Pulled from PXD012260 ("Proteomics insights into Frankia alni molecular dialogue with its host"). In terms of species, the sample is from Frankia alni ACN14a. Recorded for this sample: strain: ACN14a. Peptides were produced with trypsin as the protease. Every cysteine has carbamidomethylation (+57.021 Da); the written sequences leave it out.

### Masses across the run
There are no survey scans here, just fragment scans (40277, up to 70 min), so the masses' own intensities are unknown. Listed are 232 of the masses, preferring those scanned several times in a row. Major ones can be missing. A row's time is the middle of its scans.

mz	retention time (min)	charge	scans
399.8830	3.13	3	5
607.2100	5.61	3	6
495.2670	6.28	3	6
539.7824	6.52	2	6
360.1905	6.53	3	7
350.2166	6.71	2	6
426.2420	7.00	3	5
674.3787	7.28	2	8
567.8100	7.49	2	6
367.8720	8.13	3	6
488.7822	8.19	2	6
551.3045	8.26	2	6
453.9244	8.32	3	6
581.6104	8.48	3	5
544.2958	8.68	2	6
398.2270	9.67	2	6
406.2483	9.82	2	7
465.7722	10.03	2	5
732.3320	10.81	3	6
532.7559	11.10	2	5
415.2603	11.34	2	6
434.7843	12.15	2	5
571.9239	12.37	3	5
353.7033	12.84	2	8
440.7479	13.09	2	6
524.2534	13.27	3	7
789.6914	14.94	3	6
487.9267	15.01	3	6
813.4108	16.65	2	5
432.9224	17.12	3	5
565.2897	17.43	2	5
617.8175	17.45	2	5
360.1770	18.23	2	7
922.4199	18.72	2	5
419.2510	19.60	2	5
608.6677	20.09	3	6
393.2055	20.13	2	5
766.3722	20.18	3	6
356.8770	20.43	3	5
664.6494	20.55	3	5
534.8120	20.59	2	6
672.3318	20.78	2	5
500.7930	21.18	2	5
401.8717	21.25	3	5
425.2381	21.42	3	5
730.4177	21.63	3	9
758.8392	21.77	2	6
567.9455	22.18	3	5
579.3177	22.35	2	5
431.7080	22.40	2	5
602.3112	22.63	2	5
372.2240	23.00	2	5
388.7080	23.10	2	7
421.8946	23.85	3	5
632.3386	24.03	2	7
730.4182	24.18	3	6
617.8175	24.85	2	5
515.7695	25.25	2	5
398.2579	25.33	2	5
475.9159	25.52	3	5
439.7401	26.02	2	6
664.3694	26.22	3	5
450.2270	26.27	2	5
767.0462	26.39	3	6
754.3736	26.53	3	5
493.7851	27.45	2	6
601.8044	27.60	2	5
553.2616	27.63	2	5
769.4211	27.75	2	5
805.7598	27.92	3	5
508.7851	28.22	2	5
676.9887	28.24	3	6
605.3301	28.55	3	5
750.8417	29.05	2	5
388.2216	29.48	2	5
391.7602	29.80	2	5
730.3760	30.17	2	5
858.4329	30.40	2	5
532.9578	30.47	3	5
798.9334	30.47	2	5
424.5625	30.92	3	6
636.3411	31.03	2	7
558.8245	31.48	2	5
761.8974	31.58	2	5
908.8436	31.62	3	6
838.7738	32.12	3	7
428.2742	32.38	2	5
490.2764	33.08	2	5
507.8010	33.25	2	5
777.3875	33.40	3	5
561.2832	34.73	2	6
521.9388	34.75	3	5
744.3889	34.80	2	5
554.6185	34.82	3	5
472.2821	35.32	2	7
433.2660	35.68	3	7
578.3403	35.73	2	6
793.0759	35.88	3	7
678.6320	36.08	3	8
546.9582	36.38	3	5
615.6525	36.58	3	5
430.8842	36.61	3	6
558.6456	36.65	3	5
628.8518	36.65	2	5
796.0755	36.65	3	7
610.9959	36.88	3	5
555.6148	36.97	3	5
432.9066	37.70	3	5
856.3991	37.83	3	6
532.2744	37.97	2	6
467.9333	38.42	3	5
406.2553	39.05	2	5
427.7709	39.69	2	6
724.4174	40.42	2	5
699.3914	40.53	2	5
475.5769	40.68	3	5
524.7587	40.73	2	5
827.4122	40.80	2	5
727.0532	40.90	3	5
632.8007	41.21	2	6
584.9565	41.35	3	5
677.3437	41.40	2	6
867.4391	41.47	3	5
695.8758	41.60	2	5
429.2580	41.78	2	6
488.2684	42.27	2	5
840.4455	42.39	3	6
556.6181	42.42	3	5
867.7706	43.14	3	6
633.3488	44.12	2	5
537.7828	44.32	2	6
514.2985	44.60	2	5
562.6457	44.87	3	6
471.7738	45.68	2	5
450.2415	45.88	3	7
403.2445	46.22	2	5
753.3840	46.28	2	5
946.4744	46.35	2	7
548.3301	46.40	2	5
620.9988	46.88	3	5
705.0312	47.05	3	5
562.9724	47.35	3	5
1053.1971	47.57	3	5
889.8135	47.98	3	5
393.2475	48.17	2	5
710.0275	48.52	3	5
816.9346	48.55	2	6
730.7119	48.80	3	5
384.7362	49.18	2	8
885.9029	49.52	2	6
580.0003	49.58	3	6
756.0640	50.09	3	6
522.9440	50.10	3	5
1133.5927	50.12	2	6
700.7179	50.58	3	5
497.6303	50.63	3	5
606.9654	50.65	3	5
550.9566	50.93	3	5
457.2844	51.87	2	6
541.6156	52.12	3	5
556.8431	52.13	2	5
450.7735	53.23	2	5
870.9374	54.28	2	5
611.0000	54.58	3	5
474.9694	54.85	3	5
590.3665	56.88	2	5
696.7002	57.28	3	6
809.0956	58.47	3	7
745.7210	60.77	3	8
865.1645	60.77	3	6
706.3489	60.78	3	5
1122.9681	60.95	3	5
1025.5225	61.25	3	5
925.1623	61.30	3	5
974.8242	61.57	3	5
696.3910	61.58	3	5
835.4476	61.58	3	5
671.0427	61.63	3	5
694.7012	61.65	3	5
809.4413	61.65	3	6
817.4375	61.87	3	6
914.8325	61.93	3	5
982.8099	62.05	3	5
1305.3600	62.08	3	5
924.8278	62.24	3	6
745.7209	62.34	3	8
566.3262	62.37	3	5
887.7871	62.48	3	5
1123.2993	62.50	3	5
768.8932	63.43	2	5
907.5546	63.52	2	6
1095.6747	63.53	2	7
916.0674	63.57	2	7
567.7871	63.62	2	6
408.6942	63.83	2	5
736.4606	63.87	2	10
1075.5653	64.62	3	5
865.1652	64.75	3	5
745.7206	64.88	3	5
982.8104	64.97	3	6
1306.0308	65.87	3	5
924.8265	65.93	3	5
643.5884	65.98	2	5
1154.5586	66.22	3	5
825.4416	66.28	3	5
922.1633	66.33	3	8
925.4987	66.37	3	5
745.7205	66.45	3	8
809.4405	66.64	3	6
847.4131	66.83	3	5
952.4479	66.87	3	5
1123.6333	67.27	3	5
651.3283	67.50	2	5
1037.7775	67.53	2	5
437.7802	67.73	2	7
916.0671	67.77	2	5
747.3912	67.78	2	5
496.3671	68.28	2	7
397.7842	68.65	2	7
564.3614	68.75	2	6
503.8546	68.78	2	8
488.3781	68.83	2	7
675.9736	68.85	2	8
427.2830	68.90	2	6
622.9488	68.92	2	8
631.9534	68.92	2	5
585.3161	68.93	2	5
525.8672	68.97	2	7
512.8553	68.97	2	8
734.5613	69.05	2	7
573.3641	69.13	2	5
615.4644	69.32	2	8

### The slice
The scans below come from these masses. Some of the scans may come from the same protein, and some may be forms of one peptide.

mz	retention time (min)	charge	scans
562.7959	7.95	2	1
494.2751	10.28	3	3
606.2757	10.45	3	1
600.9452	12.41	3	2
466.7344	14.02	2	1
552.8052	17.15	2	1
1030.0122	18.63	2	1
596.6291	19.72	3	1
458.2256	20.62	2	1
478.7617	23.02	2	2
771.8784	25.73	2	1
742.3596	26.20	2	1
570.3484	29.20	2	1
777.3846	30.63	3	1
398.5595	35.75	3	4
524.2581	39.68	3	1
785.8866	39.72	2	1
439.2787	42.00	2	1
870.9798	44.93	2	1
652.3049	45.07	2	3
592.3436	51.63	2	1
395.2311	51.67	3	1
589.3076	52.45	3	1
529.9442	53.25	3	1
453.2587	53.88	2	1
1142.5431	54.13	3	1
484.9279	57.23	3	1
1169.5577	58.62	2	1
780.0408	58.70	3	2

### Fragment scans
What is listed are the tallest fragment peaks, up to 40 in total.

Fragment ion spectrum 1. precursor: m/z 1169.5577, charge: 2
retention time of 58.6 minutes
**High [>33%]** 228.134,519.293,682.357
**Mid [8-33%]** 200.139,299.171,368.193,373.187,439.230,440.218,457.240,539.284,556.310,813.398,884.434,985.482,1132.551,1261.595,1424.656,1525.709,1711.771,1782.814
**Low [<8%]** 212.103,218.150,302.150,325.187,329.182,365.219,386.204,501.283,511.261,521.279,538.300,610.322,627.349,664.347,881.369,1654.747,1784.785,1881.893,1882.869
Matched peaks:
218.150 → y2
365.219 → y3
519.293 → y5
682.357 → y6
884.434 → y8
985.482 → y9
1132.551 → y10
1261.595 → y11
1424.656 → y12
1654.747 → y14
1711.771 → y15
1782.814 → y16
228.134 → b2
299.171 → b3
386.204 → b4
457.240 → b5
556.310 → b6
627.349 → b7
1525.709 → b15
368.193 → b4-18
439.230 → b5-18
440.218 → b5-17
538.300 → b6-18
539.284 → b6-17
610.322 → b7-17
200.139 → a2
302.150 → internal-PGF
329.182 → internal-ASAV
373.187 → internal-PGFA
ID: NLASAVAGETYEFTAMYPGFAK
Posterior probability: 0.99

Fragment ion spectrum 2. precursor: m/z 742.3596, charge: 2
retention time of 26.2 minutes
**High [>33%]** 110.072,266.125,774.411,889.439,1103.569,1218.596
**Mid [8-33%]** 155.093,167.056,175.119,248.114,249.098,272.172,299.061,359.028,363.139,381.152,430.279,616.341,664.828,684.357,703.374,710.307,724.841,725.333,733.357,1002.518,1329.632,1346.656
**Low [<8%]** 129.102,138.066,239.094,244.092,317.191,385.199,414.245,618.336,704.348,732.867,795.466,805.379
Matched peaks:
175.119 → y1
317.191 → y3
430.279 → y4
616.341 → y6
703.374 → y7
774.411 → y8
889.439 → y9
1002.518 → y10
1103.569 → y11
1218.596 → y12
1346.656 → y13
266.125 → b2
381.152 → b3
710.307 → b6
1329.632 → y13-17
664.828 → y13-18^2
248.114 → b2-18
249.098 → b2-17
363.139 → b3-18
733.357 → p-18^2
244.092 → internal-QD
110.072 → immonium H
ID: HQDTLDASGELAAR
Posterior probability: 0.99

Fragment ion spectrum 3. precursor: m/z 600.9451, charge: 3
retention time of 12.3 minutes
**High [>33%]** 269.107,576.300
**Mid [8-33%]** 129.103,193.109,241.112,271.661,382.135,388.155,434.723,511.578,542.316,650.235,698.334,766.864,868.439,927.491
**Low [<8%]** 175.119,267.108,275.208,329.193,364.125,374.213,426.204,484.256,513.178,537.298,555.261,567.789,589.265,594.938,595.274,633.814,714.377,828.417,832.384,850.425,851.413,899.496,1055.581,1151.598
Matched peaks:
175.119 → y1
329.193 → y3
542.316 → y5
271.661 → y5^2
868.439 → y8
434.723 → y8^2
484.256 → y9^2
1151.598 → y11
576.300 → y11^2
633.814 → y12^2
698.334 → y13^2
766.864 → y14^2
511.578 → y14^3
832.384 → y15^2
555.261 → y15^3
269.107 → b2
650.235 → b5
850.425 → y8-18
851.413 → y8-17
567.789 → y11-17^2
388.155 → b3-18
241.112 → a2
594.938 → p-18^3
595.274 → p-17^3
267.108 → internal-HE
364.125 → internal-HED-18
382.135 → internal-HED
513.178 → internal-MHED
ID: HMHEDPSVPNDGRPGR
Posterior probability: 0.99
Further peaks fit a co-eluting peptide: LRSEIDNVKK/2 at m/z 601.35, with y2 275.208, b6 714.377, b7 828.417, b8 927.491, b9 1055.581

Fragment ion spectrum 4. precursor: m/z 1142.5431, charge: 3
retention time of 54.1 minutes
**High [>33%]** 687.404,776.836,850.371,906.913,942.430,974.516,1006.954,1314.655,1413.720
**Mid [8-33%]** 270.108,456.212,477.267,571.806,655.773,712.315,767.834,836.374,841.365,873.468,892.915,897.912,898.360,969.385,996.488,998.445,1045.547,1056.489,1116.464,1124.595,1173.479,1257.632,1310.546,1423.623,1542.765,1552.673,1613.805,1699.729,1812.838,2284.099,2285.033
Matched peaks:
477.267 → y5
687.404 → y7
873.468 → y9
974.516 → y10
1045.547 → y11
571.806 → y12^2
1257.632 → y13
1314.655 → y14
1413.720 → y15
1542.765 → y16
1613.805 → y17
898.360 → b9
969.385 → b10
1116.464 → b11
1173.479 → b12
1310.546 → b13
655.773 → b13^2
1423.623 → b14
712.315 → b14^2
1552.673 → b15
776.836 → b15^2
1699.729 → b16
850.371 → b16^2
906.913 → b17^2
942.430 → b18^2
1006.954 → b19^2
1056.489 → b20^2
1124.595 → y12-18
270.108 → b3-18
767.834 → b15-18^2
841.365 → b16-18^2
897.912 → b17-18^2
456.212 → internal-PATGE
ID: DTAEGETGHAFGHLEFLAEVGDPATGEPLGTTAK
Posterior probability: 0.99

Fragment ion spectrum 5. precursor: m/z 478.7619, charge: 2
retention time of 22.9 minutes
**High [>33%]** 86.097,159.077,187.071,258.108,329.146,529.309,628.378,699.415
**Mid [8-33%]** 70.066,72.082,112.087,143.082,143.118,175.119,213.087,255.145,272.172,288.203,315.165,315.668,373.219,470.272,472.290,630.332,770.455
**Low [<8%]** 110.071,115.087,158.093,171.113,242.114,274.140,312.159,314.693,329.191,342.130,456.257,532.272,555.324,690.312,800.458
Matched peaks:
175.119 → y1
272.172 → y2
373.219 → y3
472.290 → y4
529.309 → y5
628.378 → y6
314.693 → y6^2
699.415 → y7
770.455 → y8
187.071 → b2
258.108 → b3
329.146 → b4
158.093 → y1-17
255.145 → y2-17
159.077 → a2
115.087 → internal-AA-28
143.082 → internal-AA
143.118 → internal-AV-28
171.113 → internal-AV
70.066 → immonium P
72.082 → immonium V
112.087 → immonium R-17
ID: DAAAVGVTPR
Posterior probability: 0.99

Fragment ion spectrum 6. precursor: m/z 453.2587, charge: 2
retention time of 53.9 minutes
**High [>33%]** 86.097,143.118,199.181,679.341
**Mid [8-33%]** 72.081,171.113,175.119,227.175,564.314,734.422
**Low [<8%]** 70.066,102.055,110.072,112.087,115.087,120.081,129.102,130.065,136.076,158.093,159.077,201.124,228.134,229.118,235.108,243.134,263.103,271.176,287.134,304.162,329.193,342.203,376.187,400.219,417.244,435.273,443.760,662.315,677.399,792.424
Matched peaks:
175.119 → y1
304.162 → y2
417.244 → y3
564.314 → y4
679.341 → y5
792.424 → y6
227.175 → b2
342.203 → b3
158.093 → y1-17
287.134 → y2-17
400.219 → y3-17
662.315 → y5-17
199.181 → a2
201.124 → internal-LD-28
229.118 → internal-LD
235.108 → internal-DF-28
243.134 → internal-LE
263.103 → internal-DF
376.187 → internal-LDF
86.097 → immonium L/I
102.055 → immonium E
112.087 → immonium R-17
120.081 → immonium F
ID: LLDFLER
Posterior probability: 0.99
Further peaks fit a co-eluting peptide: GLGLEFLR/2 at m/z 452.77, with b2 171.113, b3 228.134, y3 435.273, y5 677.399, y6 734.422

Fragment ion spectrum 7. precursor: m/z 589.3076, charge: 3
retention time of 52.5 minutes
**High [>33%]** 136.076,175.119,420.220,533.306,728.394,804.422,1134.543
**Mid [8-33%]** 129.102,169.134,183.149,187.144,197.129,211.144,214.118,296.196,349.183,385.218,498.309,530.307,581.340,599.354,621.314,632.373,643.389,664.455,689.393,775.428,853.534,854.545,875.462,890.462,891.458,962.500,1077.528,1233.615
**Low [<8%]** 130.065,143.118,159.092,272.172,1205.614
Matched peaks:
175.119 → y1
349.183 → y3
420.220 → y4
533.306 → y5
632.373 → y6
689.393 → y7
804.422 → y8
875.462 → y9
385.218 → b3
498.309 → b4
599.354 → b5
728.394 → b6
891.458 → b7
962.500 → b8
1077.528 → b9
1134.543 → b10
1233.615 → b11
581.340 → b5-18
1205.614 → a11
136.076 → immonium Y
ID: RIDLTEYADGVLASSR
Posterior probability: 0.99

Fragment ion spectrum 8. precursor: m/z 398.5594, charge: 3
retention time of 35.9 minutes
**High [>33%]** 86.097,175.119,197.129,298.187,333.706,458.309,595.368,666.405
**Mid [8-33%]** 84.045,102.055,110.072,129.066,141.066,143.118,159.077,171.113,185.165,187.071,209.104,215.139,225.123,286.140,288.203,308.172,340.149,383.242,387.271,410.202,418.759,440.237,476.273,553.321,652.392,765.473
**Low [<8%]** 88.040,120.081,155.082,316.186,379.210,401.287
Matched peaks:
175.119 → y1
288.203 → y2
387.271 → y3
458.309 → y4
595.368 → y5
298.187 → y5^2
666.405 → y6
333.706 → y6^2
765.473 → y7
383.242 → y7^2
418.759 → y8^2
476.273 → y9^2
225.123 → b2-18
340.149 → b3-18
102.055 → a1
215.139 → a2
143.118 → internal-AV-28
159.077 → internal-DA-28
171.113 → internal-AV
187.071 → internal-DA
209.104 → internal-AH
286.140 → internal-DAV
308.172 → internal-VAH
379.210 → internal-AVAH
84.045 → immonium E-18
86.097 → immonium L/I
88.040 → immonium D
110.072 → immonium H
ID: ELDAVAHAVIR
Posterior probability: 0.99

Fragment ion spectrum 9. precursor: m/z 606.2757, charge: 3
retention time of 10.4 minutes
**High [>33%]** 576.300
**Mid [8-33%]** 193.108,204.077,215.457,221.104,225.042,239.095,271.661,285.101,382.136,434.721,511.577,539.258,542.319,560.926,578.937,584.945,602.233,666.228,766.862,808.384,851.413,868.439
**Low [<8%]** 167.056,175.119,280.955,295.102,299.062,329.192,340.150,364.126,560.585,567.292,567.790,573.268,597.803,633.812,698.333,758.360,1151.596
Relative to scan 3, the neutral mass is about 15.99 Da heavier. Recurring here: scan 3's y8, y8^2, y11, y11^2, y12^2, y13^2, y14^2 and y14^3. Shifted by that mass, divided by the ion's charge: that scan's b2 to 285.101, b5 to 666.228, y15^3 to 560.585.
Matched peaks:
175.119 → y1
329.192 → y3
542.319 → y5
271.661 → y5^2
868.439 → y8
434.721 → y8^2
1151.596 → y11
576.300 → y11^2
633.812 → y12^2
698.333 → y13^2
766.862 → y14^2
511.577 → y14^3
560.585 → y15^3
285.101 → b2
666.228 → b5
851.413 → y8-17
567.292 → y11-18^2
567.790 → y11-17^2
221.104 → b2-64
602.233 → b5-64
584.945 → p-64^3
364.126 → internal-HED-18
382.136 → internal-HED
ID: HM(+15.99)HEDPSVPNDGRPGR
Posterior probability: 0.99

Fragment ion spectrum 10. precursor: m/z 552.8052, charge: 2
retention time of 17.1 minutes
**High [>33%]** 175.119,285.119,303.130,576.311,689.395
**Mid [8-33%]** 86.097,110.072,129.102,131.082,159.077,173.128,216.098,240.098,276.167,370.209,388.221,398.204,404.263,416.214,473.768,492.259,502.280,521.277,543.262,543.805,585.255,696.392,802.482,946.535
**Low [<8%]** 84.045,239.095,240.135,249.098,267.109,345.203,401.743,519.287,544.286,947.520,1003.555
Matched peaks:
175.119 → y1
276.167 → y2
404.263 → y3
519.287 → y4
576.311 → y5
689.395 → y6
345.203 → y6^2
802.482 → y7
401.743 → y7^2
946.535 → y9
473.768 → y9^2
1003.555 → y10
502.280 → y10^2
159.077 → b2
216.098 → b3
303.130 → b4
416.214 → b5
285.119 → b4-18
398.204 → b5-18
131.082 → a2
388.221 → a5
543.805 → p-18^2
544.286 → p-17^2
86.097 → immonium L/I
ID: TGGSILGDKTR
Posterior probability: 0.99

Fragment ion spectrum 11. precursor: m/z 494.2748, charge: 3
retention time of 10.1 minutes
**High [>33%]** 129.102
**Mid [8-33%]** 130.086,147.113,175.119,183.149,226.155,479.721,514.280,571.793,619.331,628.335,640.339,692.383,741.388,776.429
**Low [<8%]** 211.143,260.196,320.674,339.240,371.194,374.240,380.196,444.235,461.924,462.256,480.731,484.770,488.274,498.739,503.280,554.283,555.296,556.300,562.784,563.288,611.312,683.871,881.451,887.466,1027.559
Matched peaks:
147.113 → y1
260.196 → y2
374.240 → y3
503.280 → y4
640.339 → y5
320.674 → y5^2
741.388 → y6
371.194 → y6^2
1027.559 → y9
514.280 → y9^2
571.793 → y10^2
628.335 → y11^2
692.383 → y12^2
461.924 → y12^3
226.155 → b2
339.240 → b3
611.312 → b11^2
129.102 → y1-18
130.086 → y1-17
562.784 → y10-18^2
619.331 → y11-18^2
683.871 → y12-17^2
488.274 → p-18^3
462.256 → y12^3 M+1
563.288 → y10-18^2 M+1
ID: PKLDGTKTHENLK
Posterior probability: 0.99

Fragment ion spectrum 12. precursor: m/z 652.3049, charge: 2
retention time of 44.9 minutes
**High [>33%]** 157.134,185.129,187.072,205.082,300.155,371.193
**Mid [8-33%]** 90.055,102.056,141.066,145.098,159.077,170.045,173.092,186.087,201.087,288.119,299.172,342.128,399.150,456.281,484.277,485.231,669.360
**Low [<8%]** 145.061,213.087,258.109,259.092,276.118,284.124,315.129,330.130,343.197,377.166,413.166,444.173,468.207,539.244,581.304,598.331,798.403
Matched peaks:
90.055 → y1
205.082 → y2
276.118 → y3
377.166 → y4
185.129 → b2
300.155 → b3
371.193 → b4
484.277 → b5
598.331 → b6
669.360 → b7
798.403 → b8
187.072 → y2-18
258.109 → y3-18
581.304 → b6-17
157.134 → a2
343.197 → a4
456.281 → a5
145.098 → internal-TA-28
173.092 → internal-TA
186.087 → internal-NA
201.087 → internal-AE
259.092 → internal-EE
288.119 → internal-TAD
299.172 → internal-ALN
315.129 → internal-NAE
330.130 → internal-AEE
444.173 → internal-NAEE
102.056 → immonium E
ID: ALDALNAEETADA
Posterior probability: 0.99

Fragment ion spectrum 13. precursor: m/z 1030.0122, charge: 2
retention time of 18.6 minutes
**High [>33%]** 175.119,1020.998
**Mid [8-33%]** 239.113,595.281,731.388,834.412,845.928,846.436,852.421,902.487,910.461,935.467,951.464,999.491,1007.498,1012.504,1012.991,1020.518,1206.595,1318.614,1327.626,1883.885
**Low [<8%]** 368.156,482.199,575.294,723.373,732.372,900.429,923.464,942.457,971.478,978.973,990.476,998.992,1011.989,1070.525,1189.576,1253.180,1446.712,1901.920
Matched peaks:
175.119 → y1
731.388 → y6
1206.595 → y11
732.372 → y13^2
845.928 → y15^2
910.461 → y16^2
978.973 → y17^2
239.113 → b2
368.156 → b3
482.199 → b4
595.281 → b5
723.373 → b6
852.421 → b7
923.464 → b8
1070.525 → b9
1327.626 → b12
1883.885 → b17
942.457 → b17^2
900.429 → y8-17
1189.576 → y11-17
1318.614 → y12-17
1446.712 → y13-17
834.412 → b7-18
1020.998 → p-17^2
846.436 → y15^2 M+1
ID: THENLKEAFAGESQANRR via the M+1 peak
Posterior probability: 0.99

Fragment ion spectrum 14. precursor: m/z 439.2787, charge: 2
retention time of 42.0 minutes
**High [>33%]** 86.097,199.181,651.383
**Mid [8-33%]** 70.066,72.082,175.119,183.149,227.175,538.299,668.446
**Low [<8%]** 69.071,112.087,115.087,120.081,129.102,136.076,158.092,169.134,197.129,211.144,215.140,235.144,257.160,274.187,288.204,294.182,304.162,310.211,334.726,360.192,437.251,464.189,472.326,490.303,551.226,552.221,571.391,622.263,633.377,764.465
Matched peaks:
175.119 → y1
274.187 → y2
437.251 → y3
538.299 → y4
651.383 → y5
764.465 → y6
227.175 → b2
158.092 → y1-17
257.160 → y2-17
633.377 → y5-18
199.181 → a2
215.140 → internal-LT
72.082 → immonium V
86.097 → immonium L/I
112.087 → immonium R-17
136.076 → immonium Y
ID: ILLTYVR
Posterior probability: 0.99
Further peaks fit a co-eluting peptide: VPLPTLAASCER/3 at m/z 438.57, with b2 197.129, y2 304.162, b3 310.211, y3 464.189, y4 551.226, y5 622.263

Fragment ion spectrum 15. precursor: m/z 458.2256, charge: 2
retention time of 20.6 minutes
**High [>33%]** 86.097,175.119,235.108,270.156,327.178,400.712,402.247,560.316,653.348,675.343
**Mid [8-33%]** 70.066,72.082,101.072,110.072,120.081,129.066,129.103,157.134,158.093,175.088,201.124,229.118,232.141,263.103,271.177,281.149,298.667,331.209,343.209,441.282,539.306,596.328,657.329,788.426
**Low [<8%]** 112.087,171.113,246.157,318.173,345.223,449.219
Matched peaks:
175.119 → y1
232.141 → y2
345.223 → y3
402.247 → y4
539.306 → y5
270.156 → y5^2
596.328 → y6
298.667 → y6^2
653.348 → y7
327.178 → y7^2
400.712 → y8^2
263.103 → b2
158.093 → y1-17
235.108 → a2
449.219 → p-18^2
171.113 → internal-GI
86.097 → immonium L/I
110.072 → immonium H
112.087 → immonium R-17
120.081 → immonium F
ID: DFGGHGIGR
Posterior probability: 0.99
Further peaks fit a co-eluting peptide: GALDTQGVR/2 at m/z 458.75, with b2 129.066, y3 331.209, y5 560.316, y6 675.343, y7 788.426

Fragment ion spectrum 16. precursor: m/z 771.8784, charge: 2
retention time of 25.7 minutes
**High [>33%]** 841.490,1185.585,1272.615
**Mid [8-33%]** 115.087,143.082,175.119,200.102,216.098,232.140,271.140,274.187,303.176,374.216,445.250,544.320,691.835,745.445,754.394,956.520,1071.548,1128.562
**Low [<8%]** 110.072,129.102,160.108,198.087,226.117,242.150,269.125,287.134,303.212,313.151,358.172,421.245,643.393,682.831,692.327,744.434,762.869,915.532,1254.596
Matched peaks:
175.119 → y1
232.140 → y2
303.176 → y3
374.216 → y4
445.250 → y5
544.320 → y6
643.393 → y7
744.434 → y8
841.490 → y9
421.245 → y9^2
956.520 → y10
1071.548 → y11
1128.562 → y12
1185.585 → y13
1272.615 → y14
143.082 → b2
271.140 → b3
358.172 → b4
1254.596 → y14-18
691.835 → y15-18^2
692.327 → y15-17^2
115.087 → a2
762.869 → p-18^2
198.087 → internal-QS-18
200.102 → internal-AQ
216.098 → internal-QS
242.150 → internal-VAA
269.125 → internal-AQS-18
287.134 → internal-AQS
ID: AAQSGGDDPTVVAAAGR
Posterior probability: 0.99

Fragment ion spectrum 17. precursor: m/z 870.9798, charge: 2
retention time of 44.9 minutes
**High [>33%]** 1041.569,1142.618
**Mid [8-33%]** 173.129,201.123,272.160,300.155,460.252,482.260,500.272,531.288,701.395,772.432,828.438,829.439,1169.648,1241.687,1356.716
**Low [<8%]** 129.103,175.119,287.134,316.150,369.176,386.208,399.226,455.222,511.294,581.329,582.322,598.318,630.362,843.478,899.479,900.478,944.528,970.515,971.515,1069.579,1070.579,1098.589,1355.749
Matched peaks:
175.119 → y1
460.252 → y4
531.288 → y5
630.362 → y6
701.395 → y7
772.432 → y8
1041.569 → y11
1142.618 → y12
1241.687 → y13
1356.716 → y14
201.123 → b2
272.160 → b3
500.272 → b5
482.260 → b5-18
581.329 → b6-18
173.129 → a2
300.155 → internal-ALD
316.150 → internal-DVT
399.226 → internal-VALD
ID: TVALDVTPTAAAVAPTSR
Posterior probability: 0.99
Further peaks fit a co-eluting peptide: SGAAVSVVVAAPGYPAAPR/2 at m/z 870.48, with b4 287.134, y8 828.438, y9 899.479, y10 970.515, y11 1069.579

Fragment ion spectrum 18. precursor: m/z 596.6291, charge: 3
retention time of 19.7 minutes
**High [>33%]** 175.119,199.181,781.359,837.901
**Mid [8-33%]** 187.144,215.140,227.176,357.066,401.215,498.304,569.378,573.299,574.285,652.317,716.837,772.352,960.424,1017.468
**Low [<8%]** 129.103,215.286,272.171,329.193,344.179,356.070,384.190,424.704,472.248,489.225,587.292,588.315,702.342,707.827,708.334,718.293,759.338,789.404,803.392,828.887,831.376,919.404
Matched peaks:
175.119 → y1
401.215 → y3
472.248 → y4
573.299 → y5
702.342 → y6
803.392 → y7
652.317 → y11^2
716.837 → y12^2
781.359 → y13^2
837.901 → y14^2
227.176 → b2
384.190 → y3-17
707.827 → y12-18^2
772.352 → y13-18^2
199.181 → a2
708.334 → y12-18^2 M+1
ID: ILEESRQETETAPER
Posterior probability: 0.99

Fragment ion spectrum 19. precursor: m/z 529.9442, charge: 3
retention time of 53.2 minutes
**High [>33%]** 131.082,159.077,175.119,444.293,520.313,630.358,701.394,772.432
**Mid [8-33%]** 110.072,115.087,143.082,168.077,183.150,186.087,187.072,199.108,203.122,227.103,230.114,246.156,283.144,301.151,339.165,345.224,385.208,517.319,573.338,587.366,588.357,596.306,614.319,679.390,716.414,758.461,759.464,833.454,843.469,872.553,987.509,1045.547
Matched peaks:
175.119 → y1
246.156 → y2
345.224 → y3
444.293 → y4
573.338 → y5
630.358 → y6
701.394 → y7
772.432 → y8
843.469 → y9
1045.547 → y11
159.077 → b2
230.114 → b3
301.151 → b4
614.319 → b7
596.306 → b7-18
131.082 → a2
115.087 → internal-AA-28
143.082 → internal-AA
187.072 → internal-GE
385.208 → internal-AAIE
ID: SAAAIEAMAAAGEVVAR
Posterior probability: 0.99

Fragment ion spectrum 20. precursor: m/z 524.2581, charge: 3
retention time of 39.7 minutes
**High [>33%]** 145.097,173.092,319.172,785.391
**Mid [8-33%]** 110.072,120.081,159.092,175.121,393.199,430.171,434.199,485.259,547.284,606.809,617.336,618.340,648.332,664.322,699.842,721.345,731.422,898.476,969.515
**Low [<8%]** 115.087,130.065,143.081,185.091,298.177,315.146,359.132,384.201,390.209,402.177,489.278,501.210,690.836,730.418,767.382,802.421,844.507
Matched peaks:
175.121 → y1
319.172 → y3
434.199 → y4
547.284 → y5
648.332 → y6
785.391 → y7
393.199 → y7^2
898.476 → y8
969.515 → y9
485.259 → y9^2
606.809 → y11^2
664.322 → y12^2
699.842 → y13^2
173.092 → b2
767.382 → y7-18
690.836 → y13-18^2
145.097 → a2
115.087 → internal-AA-28
143.081 → internal-AA
315.146 → internal-GWA
359.132 → internal-DGW
430.171 → internal-ADGW
110.072 → immonium H
159.092 → immonium W
ID: TAADGWALHTIDGSR
Posterior probability: 0.99
Further peaks fit a co-eluting peptide: TTLLQVASGR/2 at m/z 523.30, with y4 390.209, y5 489.278, y6 617.336, y7 730.418

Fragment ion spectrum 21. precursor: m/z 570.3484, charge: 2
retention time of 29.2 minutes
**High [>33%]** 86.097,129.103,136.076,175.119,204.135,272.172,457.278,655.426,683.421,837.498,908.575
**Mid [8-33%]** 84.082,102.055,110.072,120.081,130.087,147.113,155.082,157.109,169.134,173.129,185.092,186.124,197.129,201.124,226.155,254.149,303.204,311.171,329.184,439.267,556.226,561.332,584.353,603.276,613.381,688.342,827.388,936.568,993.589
Matched peaks:
147.113 → y1
204.135 → y2
303.204 → y3
457.278 → y5
584.353 → b6
683.421 → b7
837.498 → b9
936.568 → b10
993.589 → b11
129.103 → y1-18
130.087 → y1-17
186.124 → y2-18
655.426 → a7
908.575 → a10
155.082 → internal-PG
169.134 → internal-VP-28
197.129 → internal-VP
254.149 → internal-GVP
311.171 → internal-GVPG
329.184 → internal-GITG
84.082 → immonium K-17
86.097 → immonium L/I
ID: RVGITGVPGVGK
Posterior probability: 0.90

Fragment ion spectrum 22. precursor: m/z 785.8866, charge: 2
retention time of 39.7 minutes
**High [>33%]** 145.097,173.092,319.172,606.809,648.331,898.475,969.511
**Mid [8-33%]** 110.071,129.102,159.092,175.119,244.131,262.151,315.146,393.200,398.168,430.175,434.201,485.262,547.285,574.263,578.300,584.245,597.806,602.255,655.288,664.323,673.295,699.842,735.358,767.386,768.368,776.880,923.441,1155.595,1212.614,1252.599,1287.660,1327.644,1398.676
The same neutral mass as scan 20, in a different charge state and at about the same time. Shared peaks include that scan's y6, y7^2, y8, y9, y9^2, y11^2, y12^2 and y13^2.
Matched peaks:
175.119 → y1
262.151 → y2
319.172 → y3
434.201 → y4
547.285 → y5
648.331 → y6
393.200 → y7^2
898.475 → y8
969.511 → y9
485.262 → y9^2
1155.595 → y10
578.300 → y10^2
1212.614 → y11
606.809 → y11^2
1327.644 → y12
664.323 → y12^2
1398.676 → y13
699.842 → y13^2
735.358 → y14^2
173.092 → b2
244.131 → b3
602.255 → b6
673.295 → b7
923.441 → b9
1252.599 → b12
767.386 → y7-18
597.806 → y11-18^2
398.168 → b5-18
584.245 → b6-18
655.288 → b7-18
768.368 → b8-18
145.097 → a2
574.263 → a6
776.880 → p-18^2
315.146 → internal-GWA
430.175 → internal-ADGW
110.071 → immonium H
159.092 → immonium W
ID: TAADGWALHTIDGSR
Posterior probability: 0.99

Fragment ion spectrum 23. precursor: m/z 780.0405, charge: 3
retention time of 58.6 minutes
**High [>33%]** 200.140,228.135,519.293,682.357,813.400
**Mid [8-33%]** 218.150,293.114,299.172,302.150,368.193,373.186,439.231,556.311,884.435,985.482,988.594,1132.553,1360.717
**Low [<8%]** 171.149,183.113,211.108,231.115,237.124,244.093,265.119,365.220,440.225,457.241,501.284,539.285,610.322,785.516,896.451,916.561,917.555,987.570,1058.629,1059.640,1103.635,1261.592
The same neutral mass as scan 1, in a different charge state and at about the same time. The peaks in common include scan 1's y2, y3, y5, y6, y8, y9, y10 and y11.
Matched peaks:
218.150 → y2
365.220 → y3
183.113 → y3^2
519.293 → y5
682.357 → y6
884.435 → y8
985.482 → y9
1132.553 → y10
1261.592 → y11
228.135 → b2
299.172 → b3
457.241 → b5
556.311 → b6
211.108 → b2-17
368.193 → b4-18
439.231 → b5-18
539.285 → b6-17
610.322 → b7-17
896.451 → b10-18
200.140 → a2
237.124 → internal-TY-28
265.119 → internal-TY
293.114 → internal-YE
302.150 → internal-PGF
373.186 → internal-PGFA
ID: NLASAVAGETYEFTAMYPGFAK
Posterior probability: 0.99

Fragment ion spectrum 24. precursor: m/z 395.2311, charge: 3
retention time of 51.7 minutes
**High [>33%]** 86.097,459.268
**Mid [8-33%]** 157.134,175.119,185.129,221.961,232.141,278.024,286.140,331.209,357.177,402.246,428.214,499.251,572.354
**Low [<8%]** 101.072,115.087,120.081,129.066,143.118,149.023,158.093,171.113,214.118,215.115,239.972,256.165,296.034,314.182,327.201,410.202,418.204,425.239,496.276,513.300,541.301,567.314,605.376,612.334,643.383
Matched peaks:
175.119 → y1
232.141 → y2
331.209 → y3
402.246 → y4
459.268 → y5
572.354 → y6
643.383 → y7
171.113 → b2
286.140 → b3
541.301 → b6
612.334 → b7
158.093 → y1-17
215.115 → y2-17
314.182 → y3-17
143.118 → a2
513.300 → a6
101.072 → internal-GA-28
129.066 → internal-GA
157.134 → internal-IA-28
185.129 → internal-IA
214.118 → internal-AAA
256.165 → internal-IAA
327.201 → internal-IAAA
357.177 → internal-GDIA
86.097 → immonium L/I
ID: LGDIAAAIGAVGR
Posterior probability: 0.99

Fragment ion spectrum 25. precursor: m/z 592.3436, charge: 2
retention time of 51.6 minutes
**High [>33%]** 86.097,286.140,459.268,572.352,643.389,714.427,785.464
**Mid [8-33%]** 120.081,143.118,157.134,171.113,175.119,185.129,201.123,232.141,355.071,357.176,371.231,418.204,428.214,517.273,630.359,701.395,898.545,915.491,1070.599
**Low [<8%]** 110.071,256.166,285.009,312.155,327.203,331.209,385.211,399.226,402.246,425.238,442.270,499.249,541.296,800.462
The same neutral mass as scan 24, in a different charge state and at about the same time. The peaks in common include that scan's b6, y1, y2, y3, y4, y5, y6 and y7.
Matched peaks:
175.119 → y1
232.141 → y2
331.209 → y3
402.246 → y4
459.268 → y5
572.352 → y6
643.389 → y7
714.427 → y8
785.464 → y9
898.545 → y10
1070.599 → y12
171.113 → b2
286.140 → b3
399.226 → b4
541.296 → b6
143.118 → a2
371.231 → a4
157.134 → internal-IA-28
185.129 → internal-IA
256.166 → internal-IAA
327.203 → internal-IAAA
357.176 → internal-GDIA
86.097 → immonium L/I
ID: LGDIAAAIGAVGR
Posterior probability: 0.99

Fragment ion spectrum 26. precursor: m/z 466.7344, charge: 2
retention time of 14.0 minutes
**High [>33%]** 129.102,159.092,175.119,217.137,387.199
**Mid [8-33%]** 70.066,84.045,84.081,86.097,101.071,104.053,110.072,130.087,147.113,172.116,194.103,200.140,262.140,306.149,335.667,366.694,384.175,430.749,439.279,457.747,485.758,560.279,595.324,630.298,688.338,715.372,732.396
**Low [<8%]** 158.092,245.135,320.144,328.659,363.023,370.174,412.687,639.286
Matched peaks:
175.119 → y1
560.279 → y6
688.338 → y7
245.135 → b2
158.092 → y1-17
335.667 → y7-18^2
217.137 → a2
70.066 → immonium P
84.045 → immonium Q-17
86.097 → immonium L/I
101.071 → immonium Q
104.053 → immonium M
ID: MLQGSSGPR
Posterior probability: 0.90

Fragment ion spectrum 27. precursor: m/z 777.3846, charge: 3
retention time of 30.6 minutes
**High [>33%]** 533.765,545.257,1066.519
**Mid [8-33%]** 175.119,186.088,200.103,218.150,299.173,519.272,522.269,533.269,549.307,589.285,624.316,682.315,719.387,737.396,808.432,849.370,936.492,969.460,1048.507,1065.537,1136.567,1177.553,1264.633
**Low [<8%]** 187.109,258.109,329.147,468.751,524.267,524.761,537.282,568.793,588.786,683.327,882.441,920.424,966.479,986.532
Matched peaks:
218.150 → y2
545.257 → y5
682.315 → y6
882.441 → y8
969.460 → y9
1066.519 → y10
533.765 → y10^2
186.088 → b2
299.173 → b3
537.282 → b5
624.316 → b6
737.396 → b7
808.432 → b8
936.492 → b9
468.751 → b9^2
1065.537 → b10
533.269 → b10^2
1136.567 → b11
568.793 → b11^2
1264.633 → b12
1177.553 → y11-17
588.786 → y11-18^2
589.285 → y11-17^2
519.272 → b5-18
719.387 → b7-18
1048.507 → b10-17
524.267 → b10-18^2
524.761 → b10-17^2
200.103 → internal-AQ
258.109 → internal-QE
329.147 → internal-AQE
522.269 → internal-PSSIH
ID: NALTHSLAQEAQPSSIHPDDAK
Posterior probability: 0.99

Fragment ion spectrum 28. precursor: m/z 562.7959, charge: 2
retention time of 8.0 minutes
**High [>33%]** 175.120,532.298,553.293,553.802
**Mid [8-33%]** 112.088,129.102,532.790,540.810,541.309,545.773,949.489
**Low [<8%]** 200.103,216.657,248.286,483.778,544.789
Matched peaks: -
ID: unassigned

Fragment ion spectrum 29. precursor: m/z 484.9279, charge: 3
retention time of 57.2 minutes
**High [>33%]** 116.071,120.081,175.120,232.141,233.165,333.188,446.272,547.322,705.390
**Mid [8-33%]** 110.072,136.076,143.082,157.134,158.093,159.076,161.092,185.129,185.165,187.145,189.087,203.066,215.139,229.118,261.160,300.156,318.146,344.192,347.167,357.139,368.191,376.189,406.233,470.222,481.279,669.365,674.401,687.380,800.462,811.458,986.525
Matched peaks:
175.120 → y1
232.141 → y2
333.188 → y3
446.272 → y4
547.322 → y5
705.390 → y7
189.087 → b2
158.093 → y1-17
687.380 → y7-18
344.192 → y7-18^2
800.462 → y8-18
986.525 → y10-18
318.146 → b3-18
161.092 → a2
157.134 → internal-AL-28
159.076 → internal-GT
185.129 → internal-AL
187.145 → internal-TL-28
215.139 → internal-TL
229.118 → internal-ID
233.165 → internal-FI-28
261.160 → internal-FI
300.156 → internal-IDA
376.189 → internal-FID
120.081 → immonium F
ID: STFIDALGTTLTGR
Posterior probability: 0.99

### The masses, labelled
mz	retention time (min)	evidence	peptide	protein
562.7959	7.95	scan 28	unlabelled	-
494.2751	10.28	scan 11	PKLDGTKTHENLK	Rubrerythrin (Rr) (Q0RFI7)
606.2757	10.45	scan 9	HM(+15.99)HEDPSVPNDGRPGR	map
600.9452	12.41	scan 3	HMHEDPSVPNDGRPGR	map
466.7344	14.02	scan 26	MLQGSSGPR	argK
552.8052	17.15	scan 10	TGGSILGDKTR	argK
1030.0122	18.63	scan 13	THENLKEAFAGESQANRR via the M+1 peak	Rubrerythrin (Rr) (Q0RFI7)
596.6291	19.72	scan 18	ILEESRQETETAPER	non-specific serine/threonine protein kinase (Q0RMF8)
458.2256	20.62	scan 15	DFGGHGIGR	map
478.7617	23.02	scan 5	DAAAVGVTPR	map
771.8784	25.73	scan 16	AAQSGGDDPTVVAAAGR	Antifreeze glycopeptide AFGP polyprotein (Q0RNE8)
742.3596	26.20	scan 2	HQDTLDASGELAAR	argK
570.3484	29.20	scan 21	RVGITGVPGVGK	argK
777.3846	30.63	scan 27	NALTHSLAQEAQPSSIHPDDAK	non-specific serine/threonine protein kinase (Q0RMF8)
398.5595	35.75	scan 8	ELDAVAHAVIR	map
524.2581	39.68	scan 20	TAADGWALHTIDGSR	map
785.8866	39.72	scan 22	TAADGWALHTIDGSR	map
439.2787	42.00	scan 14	ILLTYVR	non-specific serine/threonine protein kinase (Q0RMF8)
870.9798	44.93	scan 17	TVALDVTPTAAAVAPTSR	Antifreeze glycopeptide AFGP polyprotein (Q0RNE8)
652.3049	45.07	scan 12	ALDALNAEETADA	Rubrerythrin (Rr) (Q0RFI7)
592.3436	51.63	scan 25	LGDIAAAIGAVGR	map
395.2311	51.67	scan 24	LGDIAAAIGAVGR	map
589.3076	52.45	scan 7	RIDLTEYADGVLASSR	argK
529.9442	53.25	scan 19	SAAAIEAMAAAGEVVAR	map
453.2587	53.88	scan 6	LLDFLER	non-specific serine/threonine protein kinase (Q0RMF8)
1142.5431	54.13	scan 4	DTAEGETGHAFGHLEFLAEVGDPATGEPLGTTAK	Rubrerythrin (Rr) (Q0RFI7)
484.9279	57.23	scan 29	STFIDALGTTLTGR	argK
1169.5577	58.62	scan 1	NLASAVAGETYEFTAMYPGFAK	Rubrerythrin (Rr) (Q0RFI7)
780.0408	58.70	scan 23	NLASAVAGETYEFTAMYPGFAK	Rubrerythrin (Rr) (Q0RFI7)

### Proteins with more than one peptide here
- Scans 1, 4, 11, 12, 13 and 23: 5 peptides of Rubrerythrin (Rr) (FRAAL5116, Q0RFI7). These scans cover residues 2-26, 48-103 and 134-146 of its 146 residues.
- Scans 2, 7, 10, 21, 26 and 29: 6 peptides of ATPase/kinase associated with arginine transport (argK, Q0RFZ9). These scans cover residues 4-19, 56-81, 97-107, 223-231 and 258-271 of its 338 residues.
- Scans 3, 5, 8, 9, 15, 19, 20, 22, 24 and 25: 7 peptides of Methionine aminopeptidase (map, Q0RJD0). These scans cover residues 5-21, 28-48, 148-160, 169-193 and 219-233 of its 265 residues.
- Scans 6, 14, 18 and 27: 4 peptides of non-specific serine/threonine protein kinase (FRAAL2647, Q0RMF8). These scans cover residues 228-234, 714-750 and 899-905 of its 1286 residues.
- Scans 16 and 17: 2 peptides of Antifreeze glycopeptide AFGP polyprotein (FRAAL2292, Q0RNE8). These scans cover residues 76-93 and 302-318 of its 401 residues.